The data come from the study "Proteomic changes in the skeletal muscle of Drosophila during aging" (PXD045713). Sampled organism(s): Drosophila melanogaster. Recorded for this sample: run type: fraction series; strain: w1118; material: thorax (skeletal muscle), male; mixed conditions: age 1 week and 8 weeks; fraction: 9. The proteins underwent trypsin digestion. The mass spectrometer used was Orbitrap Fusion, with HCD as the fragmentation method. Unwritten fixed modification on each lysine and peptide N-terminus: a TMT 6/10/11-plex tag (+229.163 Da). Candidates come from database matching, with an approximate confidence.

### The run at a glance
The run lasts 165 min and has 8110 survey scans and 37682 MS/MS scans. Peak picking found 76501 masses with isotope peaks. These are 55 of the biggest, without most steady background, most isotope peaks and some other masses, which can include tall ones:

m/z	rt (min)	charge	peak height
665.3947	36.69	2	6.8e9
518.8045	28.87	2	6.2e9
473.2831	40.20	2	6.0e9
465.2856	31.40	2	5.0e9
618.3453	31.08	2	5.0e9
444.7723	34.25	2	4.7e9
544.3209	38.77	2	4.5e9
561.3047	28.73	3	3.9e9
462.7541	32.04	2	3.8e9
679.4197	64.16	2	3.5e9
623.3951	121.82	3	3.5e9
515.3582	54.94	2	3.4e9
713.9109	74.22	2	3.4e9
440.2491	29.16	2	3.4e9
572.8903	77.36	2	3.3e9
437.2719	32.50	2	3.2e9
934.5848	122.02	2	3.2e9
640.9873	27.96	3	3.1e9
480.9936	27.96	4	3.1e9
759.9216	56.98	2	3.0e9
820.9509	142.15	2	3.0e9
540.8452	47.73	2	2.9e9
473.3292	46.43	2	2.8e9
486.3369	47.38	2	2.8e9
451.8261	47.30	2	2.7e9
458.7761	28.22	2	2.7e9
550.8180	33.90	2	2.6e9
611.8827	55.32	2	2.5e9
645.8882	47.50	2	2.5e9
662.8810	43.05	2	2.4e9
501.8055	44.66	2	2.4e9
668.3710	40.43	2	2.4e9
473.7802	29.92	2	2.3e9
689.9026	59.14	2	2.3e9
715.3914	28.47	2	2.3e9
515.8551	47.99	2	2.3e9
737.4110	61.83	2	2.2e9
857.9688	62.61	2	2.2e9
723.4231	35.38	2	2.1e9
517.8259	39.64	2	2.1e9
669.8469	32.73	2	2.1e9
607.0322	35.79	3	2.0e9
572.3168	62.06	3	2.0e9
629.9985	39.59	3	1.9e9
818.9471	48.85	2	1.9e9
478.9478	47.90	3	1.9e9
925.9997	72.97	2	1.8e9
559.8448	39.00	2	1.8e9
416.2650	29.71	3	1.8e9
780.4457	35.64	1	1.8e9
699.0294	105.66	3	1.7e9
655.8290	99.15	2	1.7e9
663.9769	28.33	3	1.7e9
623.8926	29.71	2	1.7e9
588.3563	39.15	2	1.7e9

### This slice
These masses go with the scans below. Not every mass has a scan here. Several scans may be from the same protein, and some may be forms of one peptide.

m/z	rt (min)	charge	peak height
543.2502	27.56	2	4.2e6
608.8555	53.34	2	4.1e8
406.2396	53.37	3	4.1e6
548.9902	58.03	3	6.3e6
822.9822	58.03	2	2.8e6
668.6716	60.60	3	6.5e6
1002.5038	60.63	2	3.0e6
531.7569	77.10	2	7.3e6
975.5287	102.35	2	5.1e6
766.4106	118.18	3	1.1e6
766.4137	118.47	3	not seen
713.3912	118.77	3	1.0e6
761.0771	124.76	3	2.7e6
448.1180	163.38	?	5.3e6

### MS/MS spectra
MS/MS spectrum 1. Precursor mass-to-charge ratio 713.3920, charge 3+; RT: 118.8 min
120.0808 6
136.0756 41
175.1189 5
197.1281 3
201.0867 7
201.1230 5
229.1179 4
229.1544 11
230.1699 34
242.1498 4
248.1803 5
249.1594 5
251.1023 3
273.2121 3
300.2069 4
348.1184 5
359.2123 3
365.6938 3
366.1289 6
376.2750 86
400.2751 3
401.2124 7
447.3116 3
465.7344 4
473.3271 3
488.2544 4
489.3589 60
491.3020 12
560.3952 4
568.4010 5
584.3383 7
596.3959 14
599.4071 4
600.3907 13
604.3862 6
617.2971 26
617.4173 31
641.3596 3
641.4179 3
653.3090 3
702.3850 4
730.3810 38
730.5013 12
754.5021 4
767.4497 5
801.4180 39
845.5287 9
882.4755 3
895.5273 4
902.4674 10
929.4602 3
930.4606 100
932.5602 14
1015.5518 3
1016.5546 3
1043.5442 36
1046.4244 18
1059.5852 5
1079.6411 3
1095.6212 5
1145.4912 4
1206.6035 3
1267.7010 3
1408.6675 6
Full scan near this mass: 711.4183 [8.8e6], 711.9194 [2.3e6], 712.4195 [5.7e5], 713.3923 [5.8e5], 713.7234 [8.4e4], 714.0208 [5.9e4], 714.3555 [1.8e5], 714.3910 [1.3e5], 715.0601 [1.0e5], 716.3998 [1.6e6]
Peptide: EEEIAELYSDLQLK, almost certain, 99%
Protein: Biogenesis of lysosome-related organelles complex 1 subunit 5 (Muted, Q0KI28)
Peak identities:
ion	m/z
imm. Y	136.0756
internal AE	201.0867
internal DL-CO	201.1230
internal DL	229.1179
tag ion	230.1699
internal LQ	242.1498
internal YS	251.1023
internal YSD-H2O	348.1184
b1+	359.2123
internal YSD	366.1289
y1+	376.2750
b2+	488.2544
y2+	489.3589
y3-H2O+	599.4071
y3-NH3+	600.3907
b3+	617.2971
y3+	617.4173
a4+	702.3850
b4+	730.3810
y4+	730.5013
b5+	801.4180
y5+	845.5287
a6+	902.4674
b6+	930.4606
y6+	932.5602
a7+	1015.5518
a7+ isotope	1016.5546
b7+	1043.5442
y7+	1095.6212
b8+	1206.6035
b10+	1408.6675

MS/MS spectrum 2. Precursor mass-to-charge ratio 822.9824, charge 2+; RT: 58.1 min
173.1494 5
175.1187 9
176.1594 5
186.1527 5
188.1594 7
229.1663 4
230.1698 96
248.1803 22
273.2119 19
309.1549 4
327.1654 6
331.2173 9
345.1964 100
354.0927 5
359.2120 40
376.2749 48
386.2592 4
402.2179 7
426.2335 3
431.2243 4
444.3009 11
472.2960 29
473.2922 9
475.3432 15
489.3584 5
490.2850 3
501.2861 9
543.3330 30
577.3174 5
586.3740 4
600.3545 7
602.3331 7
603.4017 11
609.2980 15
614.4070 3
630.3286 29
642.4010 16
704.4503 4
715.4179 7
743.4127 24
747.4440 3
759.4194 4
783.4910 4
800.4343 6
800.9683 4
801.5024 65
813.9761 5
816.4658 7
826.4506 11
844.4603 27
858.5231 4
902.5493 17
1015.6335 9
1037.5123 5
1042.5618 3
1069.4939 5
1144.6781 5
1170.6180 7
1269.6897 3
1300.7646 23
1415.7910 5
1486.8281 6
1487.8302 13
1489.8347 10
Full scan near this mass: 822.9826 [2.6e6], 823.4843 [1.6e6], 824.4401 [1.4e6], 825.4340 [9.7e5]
Peptide: DGVELTPTQVK, almost certain, 99%
Protein: GH14494p (Dmel\CG17919, Q9VI09)
Peak identities:
ion	m/z
tag ion	230.1698
internal PTQ-H2O	309.1549
internal PTQ	327.1654
b1+	345.1964
y1+	376.2749
b2+	402.2179
internal PTQV	426.2335
a3+	473.2922
y2+	475.3432
b3+	501.2861
y3-NH3+	586.3740
a4+	602.3331
y3+	603.4017
b4+	630.3286
y4+	704.4503
a5+	715.4179
b5+	743.4127
y5-H2O+	783.4910
y5+	801.5024
precursor-H2O++	813.9761
a6+	816.4658
b6-H2O+	826.4506
b6+	844.4603
y6+	902.5493
y7+	1015.6335
b8+	1042.5618
y8+	1144.6781
b9+	1170.6180
b10+	1269.6897
y10+	1300.7646

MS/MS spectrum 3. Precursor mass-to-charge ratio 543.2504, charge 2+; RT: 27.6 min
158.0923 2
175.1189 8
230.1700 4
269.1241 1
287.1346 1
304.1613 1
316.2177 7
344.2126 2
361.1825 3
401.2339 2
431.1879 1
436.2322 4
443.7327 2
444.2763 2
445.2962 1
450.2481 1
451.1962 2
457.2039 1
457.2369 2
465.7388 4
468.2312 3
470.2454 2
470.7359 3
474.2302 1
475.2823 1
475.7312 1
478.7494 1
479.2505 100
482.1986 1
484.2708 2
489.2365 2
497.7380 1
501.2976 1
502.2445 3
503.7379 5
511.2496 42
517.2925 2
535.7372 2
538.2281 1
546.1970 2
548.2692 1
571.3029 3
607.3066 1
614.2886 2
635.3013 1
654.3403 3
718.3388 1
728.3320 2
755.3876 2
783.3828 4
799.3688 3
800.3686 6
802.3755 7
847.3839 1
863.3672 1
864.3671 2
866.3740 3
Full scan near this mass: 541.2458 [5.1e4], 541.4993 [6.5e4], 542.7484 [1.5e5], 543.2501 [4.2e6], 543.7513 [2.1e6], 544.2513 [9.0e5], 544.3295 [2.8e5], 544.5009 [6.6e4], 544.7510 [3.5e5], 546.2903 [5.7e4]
Peptide: NGM(ox)SM(ox)ER, highly likely, 90%
Protein: Putative ferric-chelate reductase 1 homolog (CG8399, Q8MSU3)
Peak identities:
ion	m/z
y1-NH3+	158.0923
y1+	175.1189
tag ion	230.1700
y2-NH3+	287.1346
y2+	304.1613
a1+	316.2177
b1+	344.2126
b2+	401.2339
y3+	451.1962
y4-CH4SO+	474.2302
b3-CH4SO+	484.2708
precursor-CH4SO++	511.2496
y4+	538.2281
b3+	548.2692
b4-CH4SO+	571.3029
a4+	607.3066
b4+	635.3013
b5-CH4SO+	718.3388
b6-CH4SO+	847.3839

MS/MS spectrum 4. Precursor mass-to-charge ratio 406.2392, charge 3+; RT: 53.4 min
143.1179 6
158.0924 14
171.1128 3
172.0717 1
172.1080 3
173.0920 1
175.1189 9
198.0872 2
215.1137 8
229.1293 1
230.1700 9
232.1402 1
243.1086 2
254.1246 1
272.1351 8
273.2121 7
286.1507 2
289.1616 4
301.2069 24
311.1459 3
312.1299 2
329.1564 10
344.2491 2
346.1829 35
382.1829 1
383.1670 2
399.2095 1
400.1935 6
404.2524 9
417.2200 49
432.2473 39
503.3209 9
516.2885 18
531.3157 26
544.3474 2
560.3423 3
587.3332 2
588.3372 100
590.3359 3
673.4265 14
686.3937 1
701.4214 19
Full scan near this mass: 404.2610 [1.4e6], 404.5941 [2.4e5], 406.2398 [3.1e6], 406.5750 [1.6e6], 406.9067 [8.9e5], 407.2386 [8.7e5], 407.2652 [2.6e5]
Peptide: AMVGIVAGGGR, almost certain, 99%
Protein: Large ribosomal subunit protein uL2 (RpL8, Q9V3G1)
Peak identities:
ion	m/z
internal GI-CO	143.1179
y1-NH3+	158.0924
internal GI	171.1128
internal GGG	172.0717
y1+	175.1189
y2-NH3+	215.1137
tag ion	230.1700
y2+	232.1402
internal AGGG	243.1086
y3-NH3+	272.1351
a1+	273.2121
y3+	289.1616
b1+	301.2069
y4-NH3+	329.1564
y4+	346.1829
y5-NH3+	400.1935
a2+	404.2524
y5+	417.2200
b2+	432.2473
a3+	503.3209
y6+	516.2885
b3+	531.3157
a4+	560.3423
b4+	588.3372
a5+	673.4265
y8+	686.3937
b5+	701.4214

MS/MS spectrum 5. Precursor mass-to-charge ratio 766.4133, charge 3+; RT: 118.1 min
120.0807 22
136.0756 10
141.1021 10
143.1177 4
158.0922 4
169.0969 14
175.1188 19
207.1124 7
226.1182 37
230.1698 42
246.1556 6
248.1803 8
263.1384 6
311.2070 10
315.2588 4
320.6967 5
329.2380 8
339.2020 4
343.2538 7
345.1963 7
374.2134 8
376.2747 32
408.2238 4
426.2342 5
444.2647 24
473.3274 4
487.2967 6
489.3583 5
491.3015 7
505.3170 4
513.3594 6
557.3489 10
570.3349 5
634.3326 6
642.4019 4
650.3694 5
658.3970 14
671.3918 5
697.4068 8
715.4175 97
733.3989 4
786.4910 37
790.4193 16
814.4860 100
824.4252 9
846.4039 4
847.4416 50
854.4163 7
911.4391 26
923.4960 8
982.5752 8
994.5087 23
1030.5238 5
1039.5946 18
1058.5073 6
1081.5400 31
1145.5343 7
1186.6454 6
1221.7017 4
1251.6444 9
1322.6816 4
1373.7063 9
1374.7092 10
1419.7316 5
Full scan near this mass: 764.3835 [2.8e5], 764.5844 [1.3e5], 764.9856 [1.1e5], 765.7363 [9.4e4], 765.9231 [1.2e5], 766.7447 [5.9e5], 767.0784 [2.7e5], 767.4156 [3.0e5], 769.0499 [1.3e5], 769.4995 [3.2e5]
Peptide: VDLTGVPAGLSFGGYM(ox)IQAR, almost certain, 99%
Protein: Putative ferric-chelate reductase 1 homolog (CG8399, Q8MSU3)
Peak identities:
ion	m/z
imm. F	120.0807
imm. Y	136.0756
internal PA-CO	141.1021
y1-NH3+	158.0922
internal PA	169.0969
y1+	175.1188
internal PAG	226.1182
tag ion	230.1698
y2+	246.1556
b1+	329.2380
internal PAGL	339.2020
y3+	374.2134
internal PAGLS	426.2342
b2+	444.2647
y4+	487.2967
b3+	557.3489
y5-CH4SO+	570.3349
y5+	634.3326
b4+	658.3970
b5-H2O+	697.4068
b5+	715.4175
y6-CH4SO+	733.3989
a6+	786.4910
y7-CH4SO+	790.4193
b6+	814.4860
y8-CH4SO+	847.4416
y7+	854.4163
y8+	911.4391
b8+	982.5752
y9-CH4SO+	994.5087
b9+	1039.5946
y9+	1058.5073
y10-CH4SO+	1081.5400
y10+	1145.5343
b11-H2O+	1221.7017
y12-CH4SO+	1251.6444
y13-CH4SO+	1322.6816
y14-CH4SO+	1419.7316

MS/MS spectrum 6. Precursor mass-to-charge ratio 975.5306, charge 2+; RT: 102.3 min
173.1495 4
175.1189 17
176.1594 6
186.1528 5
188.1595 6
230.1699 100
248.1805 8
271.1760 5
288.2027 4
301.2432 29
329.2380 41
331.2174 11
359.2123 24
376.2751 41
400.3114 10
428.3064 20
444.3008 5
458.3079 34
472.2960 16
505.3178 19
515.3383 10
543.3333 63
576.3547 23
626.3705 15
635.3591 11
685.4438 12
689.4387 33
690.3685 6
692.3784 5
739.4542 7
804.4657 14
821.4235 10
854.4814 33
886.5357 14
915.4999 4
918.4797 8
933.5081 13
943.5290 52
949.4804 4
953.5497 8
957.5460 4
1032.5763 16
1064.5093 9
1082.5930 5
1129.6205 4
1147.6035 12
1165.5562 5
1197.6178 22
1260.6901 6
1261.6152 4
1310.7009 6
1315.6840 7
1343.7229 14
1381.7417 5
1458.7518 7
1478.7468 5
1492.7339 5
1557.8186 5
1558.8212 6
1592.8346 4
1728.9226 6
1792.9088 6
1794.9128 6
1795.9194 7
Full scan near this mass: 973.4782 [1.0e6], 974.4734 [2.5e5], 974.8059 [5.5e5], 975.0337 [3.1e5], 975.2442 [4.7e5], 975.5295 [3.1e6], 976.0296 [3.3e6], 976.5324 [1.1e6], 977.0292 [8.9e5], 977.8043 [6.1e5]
Peptide: ELYGEQDTLVDAVLR, highly likely, 90%
Protein: Extracellular serine/threonine protein CG31145 (CG31145, A4VCL2)
Peak identities:
ion	m/z
y1+	175.1189
tag ion	230.1699
y2-NH3+	271.1760
y2+	288.2027
a1+	331.2174
b1+	359.2123
a2+	444.3008
y4+	458.3079
b2+	472.2960
b3+	635.3591
b4+	692.3784
b5+	821.4235
y8+	886.5357
b6+	949.4804
b7+	1064.5093
y10+	1129.6205
b8+	1165.5562
b9-NH3+	1261.6152
y12+	1315.6840
y13+	1478.7468
b11+	1492.7339
Further peaks fit a co-eluting peptide: VVDM(ox)IDVEDIAEK [z=2] - y1+ 376.2751, b2+ 428.3064, y2+ 505.3178, b3+ 543.3333, y3+ 576.3547, y4+ 689.4387, b4+ 690.3685, y5+ 804.4657, b6+ 918.4797, y6+ 933.5081, y7+ 1032.5763, y8+ 1147.6035, y9+ 1260.6901

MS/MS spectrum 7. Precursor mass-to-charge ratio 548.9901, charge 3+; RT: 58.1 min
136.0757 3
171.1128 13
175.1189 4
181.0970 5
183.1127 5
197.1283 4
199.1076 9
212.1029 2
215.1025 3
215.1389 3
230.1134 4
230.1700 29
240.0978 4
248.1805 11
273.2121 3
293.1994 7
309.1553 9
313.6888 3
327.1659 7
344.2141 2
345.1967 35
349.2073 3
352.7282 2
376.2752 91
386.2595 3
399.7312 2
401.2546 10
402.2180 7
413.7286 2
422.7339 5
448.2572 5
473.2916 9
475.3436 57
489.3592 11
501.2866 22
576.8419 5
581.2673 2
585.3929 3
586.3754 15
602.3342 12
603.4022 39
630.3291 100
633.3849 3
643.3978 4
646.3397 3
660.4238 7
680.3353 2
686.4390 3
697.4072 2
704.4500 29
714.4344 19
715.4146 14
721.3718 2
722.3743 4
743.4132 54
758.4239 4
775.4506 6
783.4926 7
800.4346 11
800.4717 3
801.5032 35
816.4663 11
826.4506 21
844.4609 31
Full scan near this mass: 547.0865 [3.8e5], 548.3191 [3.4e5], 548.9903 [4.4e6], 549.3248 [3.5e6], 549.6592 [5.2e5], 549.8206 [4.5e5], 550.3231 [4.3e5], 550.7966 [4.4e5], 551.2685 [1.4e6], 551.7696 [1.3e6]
Same neutral mass as scan 2, in a different charge state and at about the same time. The peaks in common include that scan's b4+, b5+, b6+, y1+, y2+, y3+, y4+ and y5+.
Peptide: DGVELTPTQVK, almost certain, 99%
Protein: GH14494p (Dmel\CG17919, Q9VI09)
Peak identities:
ion	m/z
internal TP-CO	171.1128
internal TP-H2O	181.0970
internal LT-H2O	197.1283
internal TP	199.1076
internal TQ-H2O	212.1029
internal LT	215.1389
internal TQ	230.1134
tag ion	230.1700
internal PTQ-H2O	309.1553
internal PTQ	327.1659
y4-NH3++	344.2141
b1+	345.1967
y4++	352.7282
y1+	376.2752
y5++	401.2546
b2+	402.2180
a3+	473.2916
y2+	475.3436
b3+	501.2866
y3-H2O+	585.3929
y3-NH3+	586.3754
a4+	602.3342
y3+	603.4022
b4+	630.3291
y4-H2O+	686.4390
y4+	704.4500
a5+	715.4146
b5+	743.4132
y5-H2O+	783.4926
y5+	801.5032
a6+	816.4663
b6-H2O+	826.4506
b6+	844.4609

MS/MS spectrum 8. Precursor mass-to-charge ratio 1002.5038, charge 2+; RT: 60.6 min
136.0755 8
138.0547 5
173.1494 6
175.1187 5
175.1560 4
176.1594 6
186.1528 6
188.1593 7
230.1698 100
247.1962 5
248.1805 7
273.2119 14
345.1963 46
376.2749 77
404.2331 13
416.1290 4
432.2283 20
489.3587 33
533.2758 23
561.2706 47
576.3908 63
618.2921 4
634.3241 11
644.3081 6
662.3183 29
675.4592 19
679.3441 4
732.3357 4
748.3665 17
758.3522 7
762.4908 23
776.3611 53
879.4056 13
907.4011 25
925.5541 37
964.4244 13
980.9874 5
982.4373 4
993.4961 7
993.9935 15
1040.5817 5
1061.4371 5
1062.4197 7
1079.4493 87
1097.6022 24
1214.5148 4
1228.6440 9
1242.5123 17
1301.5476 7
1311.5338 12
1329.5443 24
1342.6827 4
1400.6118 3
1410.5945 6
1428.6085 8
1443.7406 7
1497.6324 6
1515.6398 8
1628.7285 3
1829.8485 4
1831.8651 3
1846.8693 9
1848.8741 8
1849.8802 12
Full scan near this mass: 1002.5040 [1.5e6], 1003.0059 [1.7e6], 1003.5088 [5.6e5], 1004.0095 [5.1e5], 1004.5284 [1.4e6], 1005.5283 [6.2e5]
Peptide: DSETNMGDYSVSLK, almost certain, 99%
Protein: SH2/SH3 adapter protein dreadlocks (dock, Q8IPW2)
Peak identities:
ion	m/z
imm. Y	136.0755
tag ion	230.1698
b1+	345.1963
y1+	376.2749
a2+	404.2331
b2+	432.2283
y2+	489.3587
a3+	533.2758
b3+	561.2706
y3+	576.3908
a4+	634.3241
b4-H2O+	644.3081
b4+	662.3183
y4+	675.4592
a5+	748.3665
b5-H2O+	758.3522
y5+	762.4908
b5+	776.3611
a6+	879.4056
b6+	907.4011
y6+	925.5541
b7+	964.4244
precursor-H2O++	993.4961
precursor-NH3++	993.9935
y7+	1040.5817
b8-H2O+	1061.4371
b8-NH3+	1062.4197
b8+	1079.4493
y8+	1097.6022
a9+	1214.5148
y9+	1228.6440
b9+	1242.5123
a10+	1301.5476
b10-H2O+	1311.5338
b10+	1329.5443
y10+	1342.6827
a11+	1400.6118
b11-H2O+	1410.5945
b11+	1428.6085
y11+	1443.7406
b12-H2O+	1497.6324
b12+	1515.6398
b13+	1628.7285

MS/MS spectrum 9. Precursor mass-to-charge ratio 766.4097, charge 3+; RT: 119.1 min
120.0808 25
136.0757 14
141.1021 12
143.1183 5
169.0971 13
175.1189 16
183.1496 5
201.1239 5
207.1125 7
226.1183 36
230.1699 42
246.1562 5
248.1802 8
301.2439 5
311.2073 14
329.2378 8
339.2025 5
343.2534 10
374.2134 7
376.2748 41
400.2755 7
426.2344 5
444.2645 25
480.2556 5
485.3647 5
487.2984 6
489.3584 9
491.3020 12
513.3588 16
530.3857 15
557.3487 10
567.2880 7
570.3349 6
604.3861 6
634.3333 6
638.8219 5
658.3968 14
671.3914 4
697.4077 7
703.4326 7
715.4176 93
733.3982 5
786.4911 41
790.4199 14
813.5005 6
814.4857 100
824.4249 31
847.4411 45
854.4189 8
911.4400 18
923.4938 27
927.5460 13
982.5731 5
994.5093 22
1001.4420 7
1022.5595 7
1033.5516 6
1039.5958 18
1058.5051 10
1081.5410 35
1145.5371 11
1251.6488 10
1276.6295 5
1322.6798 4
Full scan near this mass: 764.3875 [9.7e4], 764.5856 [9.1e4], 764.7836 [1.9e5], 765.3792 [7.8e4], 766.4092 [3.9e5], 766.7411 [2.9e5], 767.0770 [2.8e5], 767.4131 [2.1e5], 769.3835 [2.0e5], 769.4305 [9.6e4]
The same precursor as scan 5. Recurring here: scan 5's y2+, y3+, y4+, y5+, y7+, y8+, y9+ and y10+.
Peptide: VDLTGVPAGLSFGGYM(ox)IQAR, almost certain, 99%
Protein: Putative ferric-chelate reductase 1 homolog (CG8399, Q8MSU3)
Peak identities:
ion	m/z
imm. F	120.0808
imm. Y	136.0757
internal PA-CO	141.1021
internal PA	169.0971
y1+	175.1189
internal LS	201.1239
internal PAG	226.1183
tag ion	230.1699
y2+	246.1562
a1+	301.2439
b1+	329.2378
internal PAGL	339.2025
y3+	374.2134
internal PAGLS	426.2344
b2+	444.2645
y4+	487.2984
b3+	557.3487
y5-CH4SO+	570.3349
y5+	634.3333
b4+	658.3968
b5-H2O+	697.4077
b5+	715.4176
y6-CH4SO+	733.3982
a6+	786.4911
y7-CH4SO+	790.4199
b6+	814.4857
y8-CH4SO+	847.4411
y7+	854.4189
y8+	911.4400
b8+	982.5731
y9-CH4SO+	994.5093
b9+	1039.5958
y9+	1058.5051
y10-CH4SO+	1081.5410
y10+	1145.5371
y12-CH4SO+	1251.6488
y13-CH4SO+	1322.6798

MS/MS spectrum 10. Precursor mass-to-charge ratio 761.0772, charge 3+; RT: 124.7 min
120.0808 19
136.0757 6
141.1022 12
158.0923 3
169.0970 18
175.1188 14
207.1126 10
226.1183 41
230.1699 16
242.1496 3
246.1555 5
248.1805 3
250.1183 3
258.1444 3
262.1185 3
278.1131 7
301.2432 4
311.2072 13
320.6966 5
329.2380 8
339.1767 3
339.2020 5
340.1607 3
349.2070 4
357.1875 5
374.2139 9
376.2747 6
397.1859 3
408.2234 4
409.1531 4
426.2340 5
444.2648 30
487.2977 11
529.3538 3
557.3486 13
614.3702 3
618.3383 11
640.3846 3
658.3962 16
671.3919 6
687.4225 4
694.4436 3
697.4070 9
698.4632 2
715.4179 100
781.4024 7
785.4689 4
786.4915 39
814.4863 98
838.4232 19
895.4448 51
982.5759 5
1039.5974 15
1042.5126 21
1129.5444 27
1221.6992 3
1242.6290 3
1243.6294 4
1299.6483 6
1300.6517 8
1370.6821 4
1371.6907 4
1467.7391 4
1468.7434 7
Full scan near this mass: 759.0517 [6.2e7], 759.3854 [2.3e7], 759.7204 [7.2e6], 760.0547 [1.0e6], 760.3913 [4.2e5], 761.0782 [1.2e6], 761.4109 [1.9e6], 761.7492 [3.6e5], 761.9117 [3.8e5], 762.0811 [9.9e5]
Relative to scan 9, this peptide measures about 16.00 Da lighter. Recurring here: that scan's b5+, b6+, b8+, b9+, y1+, y2+, y3+ and y4+. Moved by the same mass: that scan's y5+ to 618.3383, y7+ to 838.4232, y8+ to 895.4448, y9+ to 1042.5126, y10+ to 1129.5444.
Peptide: VDLTGVPAGLSFGGYMIQAR, almost certain, 99%
Protein: Putative ferric-chelate reductase 1 homolog (CG8399, Q8MSU3)
Peak identities:
ion	m/z
imm. F	120.0808
imm. Y	136.0757
internal PA-CO	141.1022
y1-NH3+	158.0923
internal PA	169.0970
y1+	175.1188
internal PAG	226.1183
tag ion	230.1699
internal IQ	242.1496
y2+	246.1555
internal TGV	258.1444
internal FGG	262.1185
internal GGY	278.1131
a1+	301.2432
b1+	329.2380
internal PAGL	339.2020
y3-NH3+	357.1875
y3+	374.2139
internal GGYM	409.1531
internal PAGLS	426.2340
b2+	444.2648
y4+	487.2977
a3+	529.3538
b3+	557.3486
y5+	618.3383
b4-H2O+	640.3846
b4+	658.3962
a5+	687.4225
b5-H2O+	697.4070
b5+	715.4179
y6+	781.4024
a6+	786.4915
b6+	814.4863
y7+	838.4232
y8+	895.4448
b8+	982.5759
b9+	1039.5974
y9+	1042.5126
y10+	1129.5444
b11-H2O+	1221.6992
y11+	1242.6290
y11+ isotope	1243.6294
y12+	1299.6483
y12+ isotope	1300.6517
y13+	1370.6821
y13+ isotope	1371.6907
y14+	1467.7391

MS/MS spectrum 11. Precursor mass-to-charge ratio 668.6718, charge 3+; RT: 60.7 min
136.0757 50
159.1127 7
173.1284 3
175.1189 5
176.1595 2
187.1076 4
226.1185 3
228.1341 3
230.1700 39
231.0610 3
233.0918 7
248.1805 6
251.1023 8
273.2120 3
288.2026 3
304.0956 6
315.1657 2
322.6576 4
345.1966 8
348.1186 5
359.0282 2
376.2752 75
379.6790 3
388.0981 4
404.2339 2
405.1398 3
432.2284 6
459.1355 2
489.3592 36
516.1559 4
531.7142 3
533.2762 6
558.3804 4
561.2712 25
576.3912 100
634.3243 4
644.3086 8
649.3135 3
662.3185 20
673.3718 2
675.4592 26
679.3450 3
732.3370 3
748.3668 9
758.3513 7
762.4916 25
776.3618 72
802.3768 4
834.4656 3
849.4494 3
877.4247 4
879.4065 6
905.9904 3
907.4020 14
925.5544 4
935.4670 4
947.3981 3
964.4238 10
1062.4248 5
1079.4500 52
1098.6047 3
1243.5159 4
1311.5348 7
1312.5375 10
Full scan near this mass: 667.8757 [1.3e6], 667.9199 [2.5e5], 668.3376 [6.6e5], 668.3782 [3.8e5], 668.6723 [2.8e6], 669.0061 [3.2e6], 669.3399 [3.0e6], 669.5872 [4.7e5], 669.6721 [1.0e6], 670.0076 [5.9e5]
Same neutral mass as scan 8, at another charge and at about the same time. Recurring here: that scan's b7+, b8+, y1+, y2+, y3+, y4+, y5+ and y6+.
Peptide: DSETNMGDYSVSLK, almost certain, 99%
Protein: SH2/SH3 adapter protein dreadlocks (dock, Q8IPW2)
Peak identities:
ion	m/z
imm. Y	136.0757
internal SV-CO	159.1127
internal SV	187.1076
tag ion	230.1700
internal YS-H2O	233.0918
internal YS	251.1023
internal MGD	304.0956
b1+	345.1966
y1+	376.2752
a2+	404.2339
b2+	432.2284
y2+	489.3592
a3+	533.2762
y3-H2O+	558.3804
b3+	561.2712
y3+	576.3912
a4+	634.3243
b4-H2O+	644.3086
b4+	662.3185
y4+	675.4592
a5+	748.3668
b5-H2O+	758.3513
y5+	762.4916
b5+	776.3618
a6+	879.4065
b6+	907.4020
y6+	925.5544
b7-NH3+	947.3981
b7+	964.4238
b8-NH3+	1062.4248
b8+	1079.4500
b10-H2O+	1311.5348
b10-H2O+ isotope	1312.5375

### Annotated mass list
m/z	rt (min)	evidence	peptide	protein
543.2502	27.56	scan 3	NGM(ox)SM(ox)ER	CG8399
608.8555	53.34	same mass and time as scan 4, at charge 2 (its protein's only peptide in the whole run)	AMVGIVAGGGR	RpL8 (rests on one peptide)
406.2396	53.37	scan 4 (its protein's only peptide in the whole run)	AMVGIVAGGGR	RpL8 (rests on one peptide)
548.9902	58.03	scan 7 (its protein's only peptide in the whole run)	DGVELTPTQVK	GH14494p (Q9VI09) (rests on one peptide)
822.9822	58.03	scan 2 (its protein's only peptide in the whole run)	DGVELTPTQVK	GH14494p (Q9VI09) (rests on one peptide)
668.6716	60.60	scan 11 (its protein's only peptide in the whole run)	DSETNMGDYSVSLK	dock (rests on one peptide)
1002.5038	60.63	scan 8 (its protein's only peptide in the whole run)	DSETNMGDYSVSLK	dock (rests on one peptide)
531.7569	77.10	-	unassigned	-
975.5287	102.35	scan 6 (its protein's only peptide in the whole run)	ELYGEQDTLVDAVLR	CG31145 (rests on one peptide)
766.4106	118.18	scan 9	VDLTGVPAGLSFGGYM(ox)IQAR	CG8399
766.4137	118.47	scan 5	VDLTGVPAGLSFGGYM(ox)IQAR	CG8399
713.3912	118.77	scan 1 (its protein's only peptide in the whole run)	EEEIAELYSDLQLK	Muted (rests on one peptide)
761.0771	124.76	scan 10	VDLTGVPAGLSFGGYMIQAR	CG8399
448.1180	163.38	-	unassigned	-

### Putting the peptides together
- Scans 3, 5, 9 and 10: 2 peptides of Putative ferric-chelate reductase 1 homolog (CG8399, Q8MSU3). These scans cover residues 78-97 and 597-603 of its 647 residues.